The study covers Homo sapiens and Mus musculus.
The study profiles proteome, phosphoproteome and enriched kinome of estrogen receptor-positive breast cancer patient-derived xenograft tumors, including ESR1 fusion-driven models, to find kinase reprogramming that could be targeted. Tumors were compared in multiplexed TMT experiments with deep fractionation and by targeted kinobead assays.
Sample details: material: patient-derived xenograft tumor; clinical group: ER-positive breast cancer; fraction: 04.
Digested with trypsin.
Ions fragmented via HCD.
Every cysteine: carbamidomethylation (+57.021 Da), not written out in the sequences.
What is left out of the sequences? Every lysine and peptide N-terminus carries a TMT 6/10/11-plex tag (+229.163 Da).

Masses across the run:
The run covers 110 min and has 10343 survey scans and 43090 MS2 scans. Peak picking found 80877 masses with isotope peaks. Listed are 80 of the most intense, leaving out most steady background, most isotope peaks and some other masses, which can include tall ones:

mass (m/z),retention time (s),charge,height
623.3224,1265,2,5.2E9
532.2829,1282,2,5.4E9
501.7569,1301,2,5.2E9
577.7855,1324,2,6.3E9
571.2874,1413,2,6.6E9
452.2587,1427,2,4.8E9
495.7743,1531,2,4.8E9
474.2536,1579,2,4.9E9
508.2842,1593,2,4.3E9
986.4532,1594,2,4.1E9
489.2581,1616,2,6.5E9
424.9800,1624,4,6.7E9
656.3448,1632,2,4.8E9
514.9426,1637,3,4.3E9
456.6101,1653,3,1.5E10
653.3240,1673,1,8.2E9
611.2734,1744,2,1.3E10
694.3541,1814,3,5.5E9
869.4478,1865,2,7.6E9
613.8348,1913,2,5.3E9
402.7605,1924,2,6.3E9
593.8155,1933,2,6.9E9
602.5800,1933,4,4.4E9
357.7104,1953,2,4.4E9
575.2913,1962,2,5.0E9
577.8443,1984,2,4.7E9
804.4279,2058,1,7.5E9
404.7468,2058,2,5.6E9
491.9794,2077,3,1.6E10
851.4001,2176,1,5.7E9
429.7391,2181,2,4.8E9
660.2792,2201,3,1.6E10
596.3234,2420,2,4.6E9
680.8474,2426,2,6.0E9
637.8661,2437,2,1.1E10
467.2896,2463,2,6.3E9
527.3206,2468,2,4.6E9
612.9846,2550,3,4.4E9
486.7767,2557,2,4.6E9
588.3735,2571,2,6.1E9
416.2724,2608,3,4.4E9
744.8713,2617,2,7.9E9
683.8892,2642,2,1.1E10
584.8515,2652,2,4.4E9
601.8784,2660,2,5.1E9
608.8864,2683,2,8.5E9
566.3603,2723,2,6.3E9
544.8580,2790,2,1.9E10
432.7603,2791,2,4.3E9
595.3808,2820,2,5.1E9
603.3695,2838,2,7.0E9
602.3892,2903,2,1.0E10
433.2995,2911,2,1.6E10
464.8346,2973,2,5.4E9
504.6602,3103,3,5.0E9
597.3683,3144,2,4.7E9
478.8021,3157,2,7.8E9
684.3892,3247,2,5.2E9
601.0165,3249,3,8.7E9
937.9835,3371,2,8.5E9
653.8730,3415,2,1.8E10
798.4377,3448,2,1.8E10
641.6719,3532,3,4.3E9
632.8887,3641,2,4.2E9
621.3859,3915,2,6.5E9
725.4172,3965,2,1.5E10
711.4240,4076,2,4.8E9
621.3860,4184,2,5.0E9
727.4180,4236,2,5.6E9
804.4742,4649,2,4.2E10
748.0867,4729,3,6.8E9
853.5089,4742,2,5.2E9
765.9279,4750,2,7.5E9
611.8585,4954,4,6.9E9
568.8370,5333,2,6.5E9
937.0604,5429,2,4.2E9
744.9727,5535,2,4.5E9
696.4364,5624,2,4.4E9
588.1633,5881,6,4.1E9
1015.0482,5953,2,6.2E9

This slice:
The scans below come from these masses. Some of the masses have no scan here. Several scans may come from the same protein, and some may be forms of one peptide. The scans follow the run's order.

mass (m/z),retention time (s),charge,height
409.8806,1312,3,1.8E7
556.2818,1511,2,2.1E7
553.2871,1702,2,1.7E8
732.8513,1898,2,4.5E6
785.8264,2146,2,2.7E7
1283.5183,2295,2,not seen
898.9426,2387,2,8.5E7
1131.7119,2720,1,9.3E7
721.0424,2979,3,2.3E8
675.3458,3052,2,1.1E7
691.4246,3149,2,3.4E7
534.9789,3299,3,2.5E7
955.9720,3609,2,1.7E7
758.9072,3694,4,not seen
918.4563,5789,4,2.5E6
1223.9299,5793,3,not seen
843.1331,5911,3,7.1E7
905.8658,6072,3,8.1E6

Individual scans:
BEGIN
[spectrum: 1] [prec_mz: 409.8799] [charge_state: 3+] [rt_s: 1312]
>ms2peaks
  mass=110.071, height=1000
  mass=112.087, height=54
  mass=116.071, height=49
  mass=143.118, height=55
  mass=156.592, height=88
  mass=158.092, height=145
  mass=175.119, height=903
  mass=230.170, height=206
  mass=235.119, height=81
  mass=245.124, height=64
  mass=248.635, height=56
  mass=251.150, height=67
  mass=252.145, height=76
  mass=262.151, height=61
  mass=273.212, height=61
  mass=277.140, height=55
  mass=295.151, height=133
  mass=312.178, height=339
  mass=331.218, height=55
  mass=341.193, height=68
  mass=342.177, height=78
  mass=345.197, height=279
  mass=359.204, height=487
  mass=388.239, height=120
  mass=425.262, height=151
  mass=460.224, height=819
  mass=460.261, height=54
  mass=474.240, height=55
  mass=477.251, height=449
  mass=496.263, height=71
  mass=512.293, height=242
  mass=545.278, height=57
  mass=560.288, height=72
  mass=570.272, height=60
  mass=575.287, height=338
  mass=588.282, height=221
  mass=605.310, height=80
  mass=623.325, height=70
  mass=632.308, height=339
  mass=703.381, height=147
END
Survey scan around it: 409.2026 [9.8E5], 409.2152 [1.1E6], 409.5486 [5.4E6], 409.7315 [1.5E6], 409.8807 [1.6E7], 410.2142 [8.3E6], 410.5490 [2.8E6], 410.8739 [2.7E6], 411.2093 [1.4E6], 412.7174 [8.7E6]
Top candidate: DDQQSLHR - very high, 99%
Assigned peaks:
110.071	H immonium
112.087	R-NH3 immonium
156.592	y2^2
158.092	y1-NH3
175.119	y1
230.170	whole tag
251.150	int LH
295.151	y2-NH3
312.178	y2
345.197	b1
425.262	y3
460.224	b2
512.293	y4
560.288	a3
570.272	b3-H2O
588.282	b3
623.325	y5-NH3

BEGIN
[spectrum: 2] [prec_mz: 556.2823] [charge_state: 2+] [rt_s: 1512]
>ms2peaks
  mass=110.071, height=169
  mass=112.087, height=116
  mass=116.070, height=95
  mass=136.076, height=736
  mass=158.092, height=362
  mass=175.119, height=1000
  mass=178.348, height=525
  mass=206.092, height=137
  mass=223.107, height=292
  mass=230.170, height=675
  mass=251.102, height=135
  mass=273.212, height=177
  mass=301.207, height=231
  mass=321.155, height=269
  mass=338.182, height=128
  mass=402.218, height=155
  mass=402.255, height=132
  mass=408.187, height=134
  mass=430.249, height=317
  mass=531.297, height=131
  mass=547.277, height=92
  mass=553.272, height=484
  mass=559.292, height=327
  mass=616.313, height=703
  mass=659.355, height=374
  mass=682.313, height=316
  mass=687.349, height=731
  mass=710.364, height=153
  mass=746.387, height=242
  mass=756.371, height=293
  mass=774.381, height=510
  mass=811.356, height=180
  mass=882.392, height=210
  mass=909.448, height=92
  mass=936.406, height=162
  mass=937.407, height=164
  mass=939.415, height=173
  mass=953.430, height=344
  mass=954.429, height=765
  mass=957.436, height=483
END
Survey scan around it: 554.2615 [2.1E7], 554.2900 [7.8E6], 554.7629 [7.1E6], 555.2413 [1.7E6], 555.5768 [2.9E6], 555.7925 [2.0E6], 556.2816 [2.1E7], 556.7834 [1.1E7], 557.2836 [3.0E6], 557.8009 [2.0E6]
Top candidate: AEEGASYR - very high, 99%
Assigned peaks:
112.087	R-NH3 immonium
136.076	Y immonium
158.092	y1-NH3
175.119	y1
223.107	int SY-CO
230.170	whole tag
251.102	int SY
273.212	a1
301.207	b1
321.155	y2-NH3
338.182	y2
402.255	a2
408.187	y3-NH3
430.249	b2
531.297	a3
547.277	prec-H2O^2
553.272	y5
559.292	b3
616.313	b4
659.355	a5
682.313	y6
687.349	b5
746.387	a6
756.371	b6-H2O
774.381	b6
811.356	y7

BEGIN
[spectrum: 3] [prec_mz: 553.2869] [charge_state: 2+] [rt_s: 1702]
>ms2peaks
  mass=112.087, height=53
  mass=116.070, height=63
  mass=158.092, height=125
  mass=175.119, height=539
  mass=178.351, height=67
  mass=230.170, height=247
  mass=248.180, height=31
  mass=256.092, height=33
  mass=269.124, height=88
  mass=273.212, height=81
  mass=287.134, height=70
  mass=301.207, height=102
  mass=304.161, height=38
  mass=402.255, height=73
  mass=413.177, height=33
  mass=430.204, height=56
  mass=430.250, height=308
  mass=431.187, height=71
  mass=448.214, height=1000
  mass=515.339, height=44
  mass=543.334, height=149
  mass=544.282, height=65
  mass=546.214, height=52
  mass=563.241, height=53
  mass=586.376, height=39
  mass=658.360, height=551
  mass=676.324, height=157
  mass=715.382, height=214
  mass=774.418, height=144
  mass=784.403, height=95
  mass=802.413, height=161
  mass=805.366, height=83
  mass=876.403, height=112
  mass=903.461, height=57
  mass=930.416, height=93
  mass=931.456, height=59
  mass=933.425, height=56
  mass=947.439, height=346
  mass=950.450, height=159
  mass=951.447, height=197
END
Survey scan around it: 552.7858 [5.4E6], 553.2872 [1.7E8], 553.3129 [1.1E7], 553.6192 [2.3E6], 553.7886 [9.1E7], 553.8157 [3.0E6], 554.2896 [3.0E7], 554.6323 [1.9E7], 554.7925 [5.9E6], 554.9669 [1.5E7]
Top candidate: AELDGSER - very high, 99%
Assigned peaks:
112.087	R-NH3 immonium
158.092	y1-NH3
175.119	y1
230.170	whole tag
273.212	a1
287.134	y2-NH3
301.207	b1
304.161	y2
402.255	a2
430.204	y4-H2O
430.250	b2
431.187	y4-NH3
448.214	y4
515.339	a3
543.334	b3
544.282	prec-H2O^2
546.214	y5-NH3
563.241	y5
658.360	b4
676.324	y6
715.382	b5
774.418	a6
784.403	b6-H2O
802.413	b6
805.366	y7
903.461	a7
931.456	b7

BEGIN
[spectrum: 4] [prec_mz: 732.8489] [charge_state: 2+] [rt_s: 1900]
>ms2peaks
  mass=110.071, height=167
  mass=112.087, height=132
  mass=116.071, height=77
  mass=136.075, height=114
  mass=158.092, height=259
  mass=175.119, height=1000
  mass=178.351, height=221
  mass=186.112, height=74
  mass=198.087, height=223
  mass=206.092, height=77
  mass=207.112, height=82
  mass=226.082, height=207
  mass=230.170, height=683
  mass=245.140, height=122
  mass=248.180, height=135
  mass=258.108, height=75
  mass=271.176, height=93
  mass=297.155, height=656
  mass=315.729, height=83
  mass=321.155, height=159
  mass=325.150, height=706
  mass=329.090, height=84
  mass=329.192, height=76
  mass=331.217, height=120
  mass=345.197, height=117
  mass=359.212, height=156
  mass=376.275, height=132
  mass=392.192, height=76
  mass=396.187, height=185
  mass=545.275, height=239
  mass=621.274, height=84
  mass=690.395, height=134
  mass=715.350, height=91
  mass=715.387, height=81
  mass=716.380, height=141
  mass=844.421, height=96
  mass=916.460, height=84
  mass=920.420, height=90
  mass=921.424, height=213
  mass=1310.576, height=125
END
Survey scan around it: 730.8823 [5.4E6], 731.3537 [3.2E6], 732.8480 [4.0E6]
Top candidate: EADLGEACQSR - very high, 99%
Assigned peaks:
112.087	R-NH3 immonium
158.092	y1-NH3
175.119	y1
230.170	whole tag
258.108	int GEA
331.217	a1
359.212	b1
545.275	b3
621.274	y5
715.387	b5
844.421	b6
920.420	y8

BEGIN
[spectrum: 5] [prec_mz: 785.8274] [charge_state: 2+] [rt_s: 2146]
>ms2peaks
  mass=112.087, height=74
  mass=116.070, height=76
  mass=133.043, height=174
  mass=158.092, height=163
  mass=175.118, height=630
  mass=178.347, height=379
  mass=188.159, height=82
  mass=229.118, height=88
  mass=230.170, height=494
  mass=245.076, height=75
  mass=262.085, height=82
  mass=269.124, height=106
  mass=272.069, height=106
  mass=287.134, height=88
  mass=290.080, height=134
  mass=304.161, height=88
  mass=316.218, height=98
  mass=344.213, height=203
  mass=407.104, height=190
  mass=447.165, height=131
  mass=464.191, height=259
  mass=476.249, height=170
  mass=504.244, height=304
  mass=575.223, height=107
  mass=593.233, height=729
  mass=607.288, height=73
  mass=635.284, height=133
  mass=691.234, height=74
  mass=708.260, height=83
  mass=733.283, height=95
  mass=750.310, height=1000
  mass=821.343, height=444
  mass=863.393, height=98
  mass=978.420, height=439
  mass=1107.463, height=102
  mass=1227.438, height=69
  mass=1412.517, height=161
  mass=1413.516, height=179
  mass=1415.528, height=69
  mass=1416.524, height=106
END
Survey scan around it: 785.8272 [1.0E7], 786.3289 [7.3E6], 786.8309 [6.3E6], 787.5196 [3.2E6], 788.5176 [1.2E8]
Top candidate: NCMDIDECER - very high, 99%
Assigned peaks:
112.087	R-NH3 immonium
133.043	C(cam) immonium
158.092	y1-NH3
175.118	y1
229.118	int DI
230.170	whole tag
245.076	int DE
262.085	int EC-CO
272.069	int EC-H2O
287.134	y2-NH3
290.080	int EC
304.161	y2
316.218	a1
344.213	b1
407.104	int CMD
447.165	y3-NH3
464.191	y3
476.249	a2
504.244	b2
575.223	y4-H2O
593.233	y4
607.288	a3
635.284	b3
691.234	y5-NH3
708.260	y5
733.283	b4-NH3
750.310	b4
821.343	y6
863.393	b5
978.420	b6
1107.463	b7
1227.438	y9

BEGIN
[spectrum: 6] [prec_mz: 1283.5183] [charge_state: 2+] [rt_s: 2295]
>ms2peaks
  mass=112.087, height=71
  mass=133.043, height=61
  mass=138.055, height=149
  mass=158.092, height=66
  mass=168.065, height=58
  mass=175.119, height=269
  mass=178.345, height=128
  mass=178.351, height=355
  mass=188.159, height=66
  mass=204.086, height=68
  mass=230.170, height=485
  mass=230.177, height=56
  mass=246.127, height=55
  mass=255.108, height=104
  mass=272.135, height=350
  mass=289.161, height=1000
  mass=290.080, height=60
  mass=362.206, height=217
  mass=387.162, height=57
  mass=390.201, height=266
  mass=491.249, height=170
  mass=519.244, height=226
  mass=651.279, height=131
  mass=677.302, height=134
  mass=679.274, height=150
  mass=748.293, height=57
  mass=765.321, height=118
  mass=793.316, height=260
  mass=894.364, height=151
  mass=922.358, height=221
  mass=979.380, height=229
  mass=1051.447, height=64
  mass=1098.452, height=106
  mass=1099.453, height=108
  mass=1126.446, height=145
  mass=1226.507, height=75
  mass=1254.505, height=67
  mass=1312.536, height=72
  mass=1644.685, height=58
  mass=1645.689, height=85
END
Top candidate: CECNEGFQSSSSGTECLDNR - very high, 99%
Assigned peaks:
112.087	R-NH3 immonium
133.043	C(cam) immonium
158.092	y1-NH3
175.119	y1
230.170	whole tag
272.135	y2-NH3
289.161	y2
290.080	int EC
362.206	a1
387.162	y3-NH3
390.201	b1
491.249	a2
519.244	b2
651.279	a3
677.302	y5
679.274	b3
765.321	a4
793.316	b4
894.364	a5
922.358	b5
979.380	b6
1051.447	y9
1098.452	a7
1099.453	a7 iso1
1126.446	b7
1226.507	a8
1254.505	b8
1312.536	y12
1644.685	y15
1645.689	y15 iso1

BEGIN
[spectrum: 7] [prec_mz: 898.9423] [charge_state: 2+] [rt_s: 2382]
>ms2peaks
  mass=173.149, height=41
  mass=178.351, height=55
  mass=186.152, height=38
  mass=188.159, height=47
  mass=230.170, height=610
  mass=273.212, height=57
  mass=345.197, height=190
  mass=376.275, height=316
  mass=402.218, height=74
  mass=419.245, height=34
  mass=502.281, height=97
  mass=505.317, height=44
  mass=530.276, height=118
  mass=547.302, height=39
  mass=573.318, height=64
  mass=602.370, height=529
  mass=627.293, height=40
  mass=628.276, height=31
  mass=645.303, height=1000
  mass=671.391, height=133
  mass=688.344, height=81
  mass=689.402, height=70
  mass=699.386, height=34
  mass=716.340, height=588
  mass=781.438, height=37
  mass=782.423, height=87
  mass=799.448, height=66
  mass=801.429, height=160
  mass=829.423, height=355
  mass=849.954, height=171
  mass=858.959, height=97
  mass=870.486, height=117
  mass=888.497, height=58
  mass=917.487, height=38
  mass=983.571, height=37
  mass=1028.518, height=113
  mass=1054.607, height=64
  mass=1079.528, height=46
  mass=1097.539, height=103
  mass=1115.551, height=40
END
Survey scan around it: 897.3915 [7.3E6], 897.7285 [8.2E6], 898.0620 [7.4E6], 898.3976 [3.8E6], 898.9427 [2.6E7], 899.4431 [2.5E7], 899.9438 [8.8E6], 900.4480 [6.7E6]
Top candidate: not identified

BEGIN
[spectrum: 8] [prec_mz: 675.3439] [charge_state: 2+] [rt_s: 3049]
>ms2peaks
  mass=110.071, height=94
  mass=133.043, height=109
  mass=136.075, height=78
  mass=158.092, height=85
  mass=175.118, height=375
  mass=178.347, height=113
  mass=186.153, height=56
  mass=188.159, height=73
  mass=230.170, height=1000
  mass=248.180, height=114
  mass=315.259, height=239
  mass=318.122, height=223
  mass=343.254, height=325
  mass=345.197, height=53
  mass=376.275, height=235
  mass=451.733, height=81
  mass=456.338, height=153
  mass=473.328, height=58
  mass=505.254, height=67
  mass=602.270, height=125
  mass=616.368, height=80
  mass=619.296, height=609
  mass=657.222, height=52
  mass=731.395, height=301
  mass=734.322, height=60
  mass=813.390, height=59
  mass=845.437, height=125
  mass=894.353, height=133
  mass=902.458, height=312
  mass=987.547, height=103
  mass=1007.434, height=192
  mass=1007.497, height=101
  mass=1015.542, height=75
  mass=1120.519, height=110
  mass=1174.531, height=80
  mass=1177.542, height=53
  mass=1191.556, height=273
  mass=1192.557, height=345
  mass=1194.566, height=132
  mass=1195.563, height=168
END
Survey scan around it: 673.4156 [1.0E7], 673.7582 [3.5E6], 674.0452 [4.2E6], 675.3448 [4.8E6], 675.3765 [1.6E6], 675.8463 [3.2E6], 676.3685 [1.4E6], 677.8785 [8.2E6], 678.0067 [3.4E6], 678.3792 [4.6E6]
Top candidate: LLCDNGLCR - very high, 99%
Assigned peaks:
133.043	C(cam) immonium
158.092	y1-NH3
175.118	y1
230.170	whole tag
315.259	a1
318.122	y2-NH3
343.254	b1
456.338	b2
505.254	y4
602.270	y5-NH3
616.368	b3
619.296	y5
731.395	b4
734.322	y6
845.437	b5
894.353	y7
902.458	b6
987.547	a7
1007.434	y8
1015.542	b7

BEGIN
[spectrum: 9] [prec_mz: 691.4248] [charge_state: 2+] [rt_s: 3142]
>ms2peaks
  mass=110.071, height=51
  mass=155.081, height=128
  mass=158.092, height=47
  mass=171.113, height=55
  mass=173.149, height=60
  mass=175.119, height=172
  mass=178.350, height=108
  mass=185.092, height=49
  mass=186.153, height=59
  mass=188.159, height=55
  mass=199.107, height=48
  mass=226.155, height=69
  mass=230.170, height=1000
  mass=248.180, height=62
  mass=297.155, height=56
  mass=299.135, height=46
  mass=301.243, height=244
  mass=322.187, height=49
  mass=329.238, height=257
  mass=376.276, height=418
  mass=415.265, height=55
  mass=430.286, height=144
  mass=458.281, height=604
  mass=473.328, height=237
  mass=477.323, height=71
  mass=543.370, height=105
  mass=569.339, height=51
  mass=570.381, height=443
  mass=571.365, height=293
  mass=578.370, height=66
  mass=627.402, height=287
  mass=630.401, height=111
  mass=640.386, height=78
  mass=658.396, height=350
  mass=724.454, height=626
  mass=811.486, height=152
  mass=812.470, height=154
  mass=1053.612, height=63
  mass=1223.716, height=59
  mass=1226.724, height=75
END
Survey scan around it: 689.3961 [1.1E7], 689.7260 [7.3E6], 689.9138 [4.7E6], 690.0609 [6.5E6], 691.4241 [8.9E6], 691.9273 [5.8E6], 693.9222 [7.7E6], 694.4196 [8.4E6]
Top candidate: VELSPGPPK - high, 90%
Assigned peaks:
155.081	int PG
185.092	int SP
230.170	whole tag
301.243	a1
329.238	b1
376.276	y1
430.286	a2
458.281	b2
473.328	y2
543.370	a3
570.381	y3
571.365	b3
627.402	y4
630.401	a4
640.386	b4-H2O
658.396	b4
724.454	y5
811.486	y6
812.470	b6
1053.612	y8

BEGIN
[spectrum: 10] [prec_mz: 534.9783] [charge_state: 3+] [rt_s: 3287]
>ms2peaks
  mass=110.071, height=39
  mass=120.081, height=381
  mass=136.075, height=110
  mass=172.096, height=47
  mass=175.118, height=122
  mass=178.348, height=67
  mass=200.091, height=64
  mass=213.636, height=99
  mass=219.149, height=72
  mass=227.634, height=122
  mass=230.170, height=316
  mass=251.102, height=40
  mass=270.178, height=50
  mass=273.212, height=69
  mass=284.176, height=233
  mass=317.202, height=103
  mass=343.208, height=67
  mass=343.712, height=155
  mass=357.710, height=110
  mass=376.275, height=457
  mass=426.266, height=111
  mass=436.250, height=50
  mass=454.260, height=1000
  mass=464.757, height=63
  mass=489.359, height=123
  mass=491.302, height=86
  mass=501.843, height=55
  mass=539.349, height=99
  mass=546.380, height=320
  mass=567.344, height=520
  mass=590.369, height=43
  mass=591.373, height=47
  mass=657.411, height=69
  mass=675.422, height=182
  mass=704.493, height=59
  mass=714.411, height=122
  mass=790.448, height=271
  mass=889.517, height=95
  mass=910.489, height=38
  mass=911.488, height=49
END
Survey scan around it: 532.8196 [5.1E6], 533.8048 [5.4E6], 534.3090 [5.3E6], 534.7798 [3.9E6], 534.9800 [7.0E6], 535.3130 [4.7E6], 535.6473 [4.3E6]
Top candidate: SHLFVDEGLK - very high, 99%
Assigned peaks:
110.071	H immonium
120.081	F immonium
227.634	b2^2
230.170	whole tag
284.176	b3^2
317.202	b1
357.710	b4^2
376.275	y1
426.266	a2
436.250	b2-H2O
454.260	b2
464.757	b6^2
489.359	y2
539.349	a3
546.380	y3
567.344	b3
657.411	y4-H2O
675.422	y4
714.411	b4
790.448	y5
889.517	y6
910.489	b6-H2O

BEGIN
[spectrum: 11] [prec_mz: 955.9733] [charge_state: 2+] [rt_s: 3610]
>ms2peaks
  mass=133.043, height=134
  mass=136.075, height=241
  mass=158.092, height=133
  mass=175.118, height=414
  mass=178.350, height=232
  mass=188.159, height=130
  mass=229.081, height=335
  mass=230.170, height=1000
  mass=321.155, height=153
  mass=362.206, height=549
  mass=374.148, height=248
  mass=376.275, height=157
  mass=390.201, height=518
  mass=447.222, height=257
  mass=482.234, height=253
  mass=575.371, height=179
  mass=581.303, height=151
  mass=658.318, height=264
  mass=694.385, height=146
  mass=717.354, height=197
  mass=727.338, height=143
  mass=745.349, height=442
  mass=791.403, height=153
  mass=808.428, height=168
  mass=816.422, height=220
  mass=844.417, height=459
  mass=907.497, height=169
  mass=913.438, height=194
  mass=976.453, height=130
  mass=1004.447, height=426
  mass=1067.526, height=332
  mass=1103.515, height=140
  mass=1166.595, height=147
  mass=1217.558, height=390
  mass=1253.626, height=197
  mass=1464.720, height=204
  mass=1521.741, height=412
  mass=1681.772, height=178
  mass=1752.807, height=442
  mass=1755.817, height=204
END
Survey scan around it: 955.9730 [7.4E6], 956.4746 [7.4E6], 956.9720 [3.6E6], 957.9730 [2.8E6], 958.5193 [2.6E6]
Top candidate: CGPNSVCVNLVGSYR - very high, 99%
Assigned peaks:
133.043	C(cam) immonium
136.075	Y immonium
158.092	y1-NH3
175.118	y1
230.170	whole tag
321.155	y2-NH3
362.206	a1
374.148	int CVN
390.201	b1
447.222	b2
482.234	y4
581.303	y5
658.318	b4
694.385	y6
717.354	a5
727.338	b5-H2O
745.349	b5
791.403	y7-NH3
808.428	y7
816.422	a6
844.417	b6
907.497	y8
976.453	a7
1004.447	b7
1067.526	y9
1103.515	b8
1166.595	y10
1217.558	b9
1253.626	y11
1464.720	y13
1521.741	y14

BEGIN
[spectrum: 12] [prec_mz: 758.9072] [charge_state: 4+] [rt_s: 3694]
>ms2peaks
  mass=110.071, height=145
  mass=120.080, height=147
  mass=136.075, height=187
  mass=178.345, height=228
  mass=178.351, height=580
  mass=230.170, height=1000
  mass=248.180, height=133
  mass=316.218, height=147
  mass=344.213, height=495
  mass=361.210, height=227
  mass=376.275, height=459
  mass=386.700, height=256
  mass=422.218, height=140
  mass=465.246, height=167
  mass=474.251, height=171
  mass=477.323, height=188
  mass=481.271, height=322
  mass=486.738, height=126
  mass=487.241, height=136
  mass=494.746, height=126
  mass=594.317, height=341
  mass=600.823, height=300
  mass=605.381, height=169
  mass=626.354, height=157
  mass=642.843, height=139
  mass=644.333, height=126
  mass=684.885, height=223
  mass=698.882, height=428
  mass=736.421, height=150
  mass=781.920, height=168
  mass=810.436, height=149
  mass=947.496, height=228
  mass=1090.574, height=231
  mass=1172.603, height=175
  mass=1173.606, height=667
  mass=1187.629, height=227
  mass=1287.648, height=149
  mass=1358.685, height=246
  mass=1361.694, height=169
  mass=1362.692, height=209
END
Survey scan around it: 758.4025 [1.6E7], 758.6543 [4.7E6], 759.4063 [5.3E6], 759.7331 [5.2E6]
Top candidate: MPPAPSHPVGPVPSAPPPPEQMQTK - very high, 99%
Assigned peaks:
110.071	H immonium
230.170	whole tag
361.210	b1
376.275	y1
465.246	b7-H2O^2
474.251	b7^2
477.323	y2
594.317	y8^2
600.823	b10^2
605.381	y3
626.354	b4
642.843	y9^2
698.882	b12^2
736.421	y4
781.920	b14-H2O^2
810.436	b6
947.496	b7
1090.574	y7
1187.629	y8

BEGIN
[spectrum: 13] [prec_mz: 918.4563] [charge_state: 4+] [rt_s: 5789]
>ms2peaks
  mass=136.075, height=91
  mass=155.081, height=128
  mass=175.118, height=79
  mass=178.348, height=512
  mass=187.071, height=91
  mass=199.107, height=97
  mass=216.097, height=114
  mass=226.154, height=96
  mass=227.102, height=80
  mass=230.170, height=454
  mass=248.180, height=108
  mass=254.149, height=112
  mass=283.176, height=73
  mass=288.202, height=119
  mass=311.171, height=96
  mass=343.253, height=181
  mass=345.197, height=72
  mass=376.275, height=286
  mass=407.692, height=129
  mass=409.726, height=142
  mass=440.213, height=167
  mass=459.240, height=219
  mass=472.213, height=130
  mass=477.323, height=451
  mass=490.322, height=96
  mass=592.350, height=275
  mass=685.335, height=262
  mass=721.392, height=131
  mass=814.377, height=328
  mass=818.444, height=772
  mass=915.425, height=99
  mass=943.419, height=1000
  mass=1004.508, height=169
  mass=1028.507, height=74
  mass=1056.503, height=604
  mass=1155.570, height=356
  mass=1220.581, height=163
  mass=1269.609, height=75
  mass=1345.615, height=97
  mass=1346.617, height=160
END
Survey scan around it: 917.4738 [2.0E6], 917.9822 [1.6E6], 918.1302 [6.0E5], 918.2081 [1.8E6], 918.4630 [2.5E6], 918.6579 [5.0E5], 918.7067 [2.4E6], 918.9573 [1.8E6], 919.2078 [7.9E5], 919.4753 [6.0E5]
Top candidate: DNPEEELVNTLGLEDPGVGEISEGEPEDTK isolated at M+1 - very high, 98%
Assigned peaks:
155.081	int PG
187.071	int GE
199.107	int PE-CO
216.097	int NT
227.102	int PE
230.170	whole tag
254.149	int PGV
311.171	int PGVG
345.197	b1
376.275	y1
409.726	y5^2
440.213	int PGVGE
459.240	b2
477.323	y2
592.350	y3
685.335	b4
721.392	y4
814.377	b5
818.444	y5
915.425	a6
943.419	b6
1004.508	y7
1028.507	a7
1056.503	b7
1155.570	b8
1220.581	y9
1269.609	b9

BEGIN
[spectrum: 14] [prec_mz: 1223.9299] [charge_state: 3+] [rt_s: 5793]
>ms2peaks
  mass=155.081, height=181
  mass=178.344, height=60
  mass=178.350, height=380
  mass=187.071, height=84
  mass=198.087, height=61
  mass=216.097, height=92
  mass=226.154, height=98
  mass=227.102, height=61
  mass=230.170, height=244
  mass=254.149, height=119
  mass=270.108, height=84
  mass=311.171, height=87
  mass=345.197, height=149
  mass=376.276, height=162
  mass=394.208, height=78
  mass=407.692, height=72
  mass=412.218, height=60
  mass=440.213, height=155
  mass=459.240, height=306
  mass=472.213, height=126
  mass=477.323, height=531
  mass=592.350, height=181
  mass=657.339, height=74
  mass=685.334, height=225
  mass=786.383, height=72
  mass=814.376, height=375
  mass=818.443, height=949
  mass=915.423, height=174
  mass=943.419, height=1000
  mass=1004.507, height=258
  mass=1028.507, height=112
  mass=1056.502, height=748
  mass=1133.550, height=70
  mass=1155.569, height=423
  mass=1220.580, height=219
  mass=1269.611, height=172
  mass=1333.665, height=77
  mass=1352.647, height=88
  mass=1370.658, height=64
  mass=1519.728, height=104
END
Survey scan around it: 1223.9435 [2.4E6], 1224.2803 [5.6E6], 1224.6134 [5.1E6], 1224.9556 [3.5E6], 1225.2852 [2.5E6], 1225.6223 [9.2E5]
Top candidate: DNPEEELVNTLGLEDPGVGEISEGEPEDTK - very high, 99%
Assigned peaks:
155.081	int PG
187.071	int GE
198.087	int NT-H2O
216.097	int NT
227.102	int PE
230.170	whole tag
254.149	int PGV
270.108	int DPG
311.171	int PGVG
345.197	b1
376.276	y1
440.213	int PGVGE
459.240	b2
477.323	y2
592.350	y3
657.339	a4
685.334	b4
786.383	a5
814.376	b5
818.443	y5
915.423	a6
943.419	b6
1004.507	y7
1028.507	a7
1056.502	b7
1133.550	y8
1155.569	b8
1220.580	y9
1269.611	b9
1333.665	y10
1352.647	b10-H2O
1370.658	b10
1519.728	y12

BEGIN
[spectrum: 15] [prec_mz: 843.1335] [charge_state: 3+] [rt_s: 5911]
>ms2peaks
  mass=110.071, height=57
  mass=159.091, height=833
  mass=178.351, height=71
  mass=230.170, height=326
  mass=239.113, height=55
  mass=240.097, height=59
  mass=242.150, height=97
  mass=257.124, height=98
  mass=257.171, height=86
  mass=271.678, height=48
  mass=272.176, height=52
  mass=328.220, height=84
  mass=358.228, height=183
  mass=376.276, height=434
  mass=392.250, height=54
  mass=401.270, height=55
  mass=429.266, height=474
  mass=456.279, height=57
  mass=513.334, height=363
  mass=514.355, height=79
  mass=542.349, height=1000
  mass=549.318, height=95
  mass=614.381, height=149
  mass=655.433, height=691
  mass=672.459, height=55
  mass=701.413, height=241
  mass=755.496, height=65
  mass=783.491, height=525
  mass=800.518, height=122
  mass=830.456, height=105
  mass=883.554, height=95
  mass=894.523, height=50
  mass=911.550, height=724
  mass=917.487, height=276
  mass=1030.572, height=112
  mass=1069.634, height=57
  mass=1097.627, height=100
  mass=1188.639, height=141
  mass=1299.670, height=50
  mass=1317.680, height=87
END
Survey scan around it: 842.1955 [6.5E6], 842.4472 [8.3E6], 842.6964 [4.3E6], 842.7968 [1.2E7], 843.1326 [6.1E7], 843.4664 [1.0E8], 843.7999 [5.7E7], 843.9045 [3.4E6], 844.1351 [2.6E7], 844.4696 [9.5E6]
Top candidate: QAIIQQWLEGTLSESTHK - very high, 99%
Assigned peaks:
110.071	H immonium
159.091	W immonium
230.170	whole tag
239.113	int TH
242.150	int IQ
257.124	int QQ
257.171	y2^2
358.228	b1
376.276	y1
401.270	a2
429.266	b2
513.334	y2
514.355	a3
542.349	b3
614.381	y3
655.433	b4
701.413	y4
755.496	a5
783.491	b5
830.456	y5
883.554	a6
894.523	b6-NH3
911.550	b6
917.487	y6
1030.572	y7
1069.634	a7
1097.627	b7
1188.639	y9
1299.670	y10-H2O
1317.680	y10

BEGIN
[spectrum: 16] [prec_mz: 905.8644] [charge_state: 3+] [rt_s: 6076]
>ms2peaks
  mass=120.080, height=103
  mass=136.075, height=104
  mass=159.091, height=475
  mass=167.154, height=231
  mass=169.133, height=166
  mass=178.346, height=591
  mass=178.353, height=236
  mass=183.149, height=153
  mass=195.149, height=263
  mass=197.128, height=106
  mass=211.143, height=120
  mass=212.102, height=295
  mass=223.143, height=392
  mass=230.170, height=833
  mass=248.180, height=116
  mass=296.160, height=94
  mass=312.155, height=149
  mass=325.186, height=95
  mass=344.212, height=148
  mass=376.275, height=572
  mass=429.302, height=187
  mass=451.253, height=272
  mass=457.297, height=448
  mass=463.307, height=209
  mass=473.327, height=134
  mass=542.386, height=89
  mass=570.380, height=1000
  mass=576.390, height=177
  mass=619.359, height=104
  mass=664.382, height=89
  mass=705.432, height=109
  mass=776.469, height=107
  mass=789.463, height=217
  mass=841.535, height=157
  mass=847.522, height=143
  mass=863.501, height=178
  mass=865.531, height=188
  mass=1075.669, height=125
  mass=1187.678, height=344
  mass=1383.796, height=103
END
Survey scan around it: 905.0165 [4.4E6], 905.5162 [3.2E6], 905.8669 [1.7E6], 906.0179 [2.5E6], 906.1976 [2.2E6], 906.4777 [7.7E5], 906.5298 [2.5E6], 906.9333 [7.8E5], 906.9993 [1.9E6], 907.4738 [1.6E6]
Top candidate: NILPPTPIWAPVPNLSAELSK - very high, 99%
Assigned peaks:
159.091	W immonium
169.133	int PV-CO
183.149	int LP-CO
197.128	int PV
211.143	int LP
212.102	int PN
230.170	whole tag
296.160	int PPT
325.186	int PNL
344.212	b1
376.275	y1
429.302	a2
457.297	b2
463.307	y2
542.386	a3
570.380	b3
576.390	y3
664.382	int PIWAPV
705.432	y4
776.469	y5
847.522	b6-H2O
863.501	y6
865.531	b6
1075.669	b8
1187.678	y9
1383.796	y11

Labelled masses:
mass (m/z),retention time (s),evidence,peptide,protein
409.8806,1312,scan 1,DDQQSLHR,Mia3
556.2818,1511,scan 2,AEEGASYR,POLE
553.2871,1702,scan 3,AELDGSER,Nid2
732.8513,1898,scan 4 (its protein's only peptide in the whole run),EADLGEACQSR,KIF24 (rests on one peptide)
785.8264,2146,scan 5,NCMDIDECER,Fbn2
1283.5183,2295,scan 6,CECNEGFQSSSSGTECLDNR,Fbn2
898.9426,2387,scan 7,unassigned,-
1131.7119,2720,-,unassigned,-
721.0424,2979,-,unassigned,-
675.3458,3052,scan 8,LLCDNGLCR,Fbn2
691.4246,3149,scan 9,VELSPGPPK,-
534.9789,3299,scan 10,SHLFVDEGLK,IFT140
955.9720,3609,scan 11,CGPNSVCVNLVGSYR,Nid2
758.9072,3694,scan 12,MPPAPSHPVGPVPSAPPPPEQMQTK,Sec24b
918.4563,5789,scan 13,DNPEEELVNTLGLEDPGVGEISEGEPEDTK isolated at M+1,Mia3
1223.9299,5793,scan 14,DNPEEELVNTLGLEDPGVGEISEGEPEDTK,Mia3
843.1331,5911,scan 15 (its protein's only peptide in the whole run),QAIIQQWLEGTLSESTHK,COG2 (rests on one peptide)
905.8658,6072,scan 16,NILPPTPIWAPVPNLSAELSK,Sec24b

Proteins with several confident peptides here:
- Scans 1, 13 and 14: 2 peptides of Transport and Golgi organization protein 1 homolog (Mia3, Q8BI84, Mus musculus). These scans cover residues 835-864 and 912-919 of its 1930 residues.
- Scans 3 and 11: 2 peptides of Nidogen-2 (Nid2, O88322, Mus musculus). These scans cover residues 835-849 and 1241-1248 of its 1403 residues.
- Scans 5, 6 and 8: 3 peptides of Fibrillin-2 (Fbn2, Q61555, Mus musculus). These scans cover residues 812-820, 1148-1157 and 2356-2375 of its 2907 residues.
- Scans 12 and 16: 2 peptides of SEC24 homolog B, COPII coat complex component (Sec24b, Q80ZX0, Mus musculus). These scans cover residues 315-339 and 515-535 of its 1251 residues.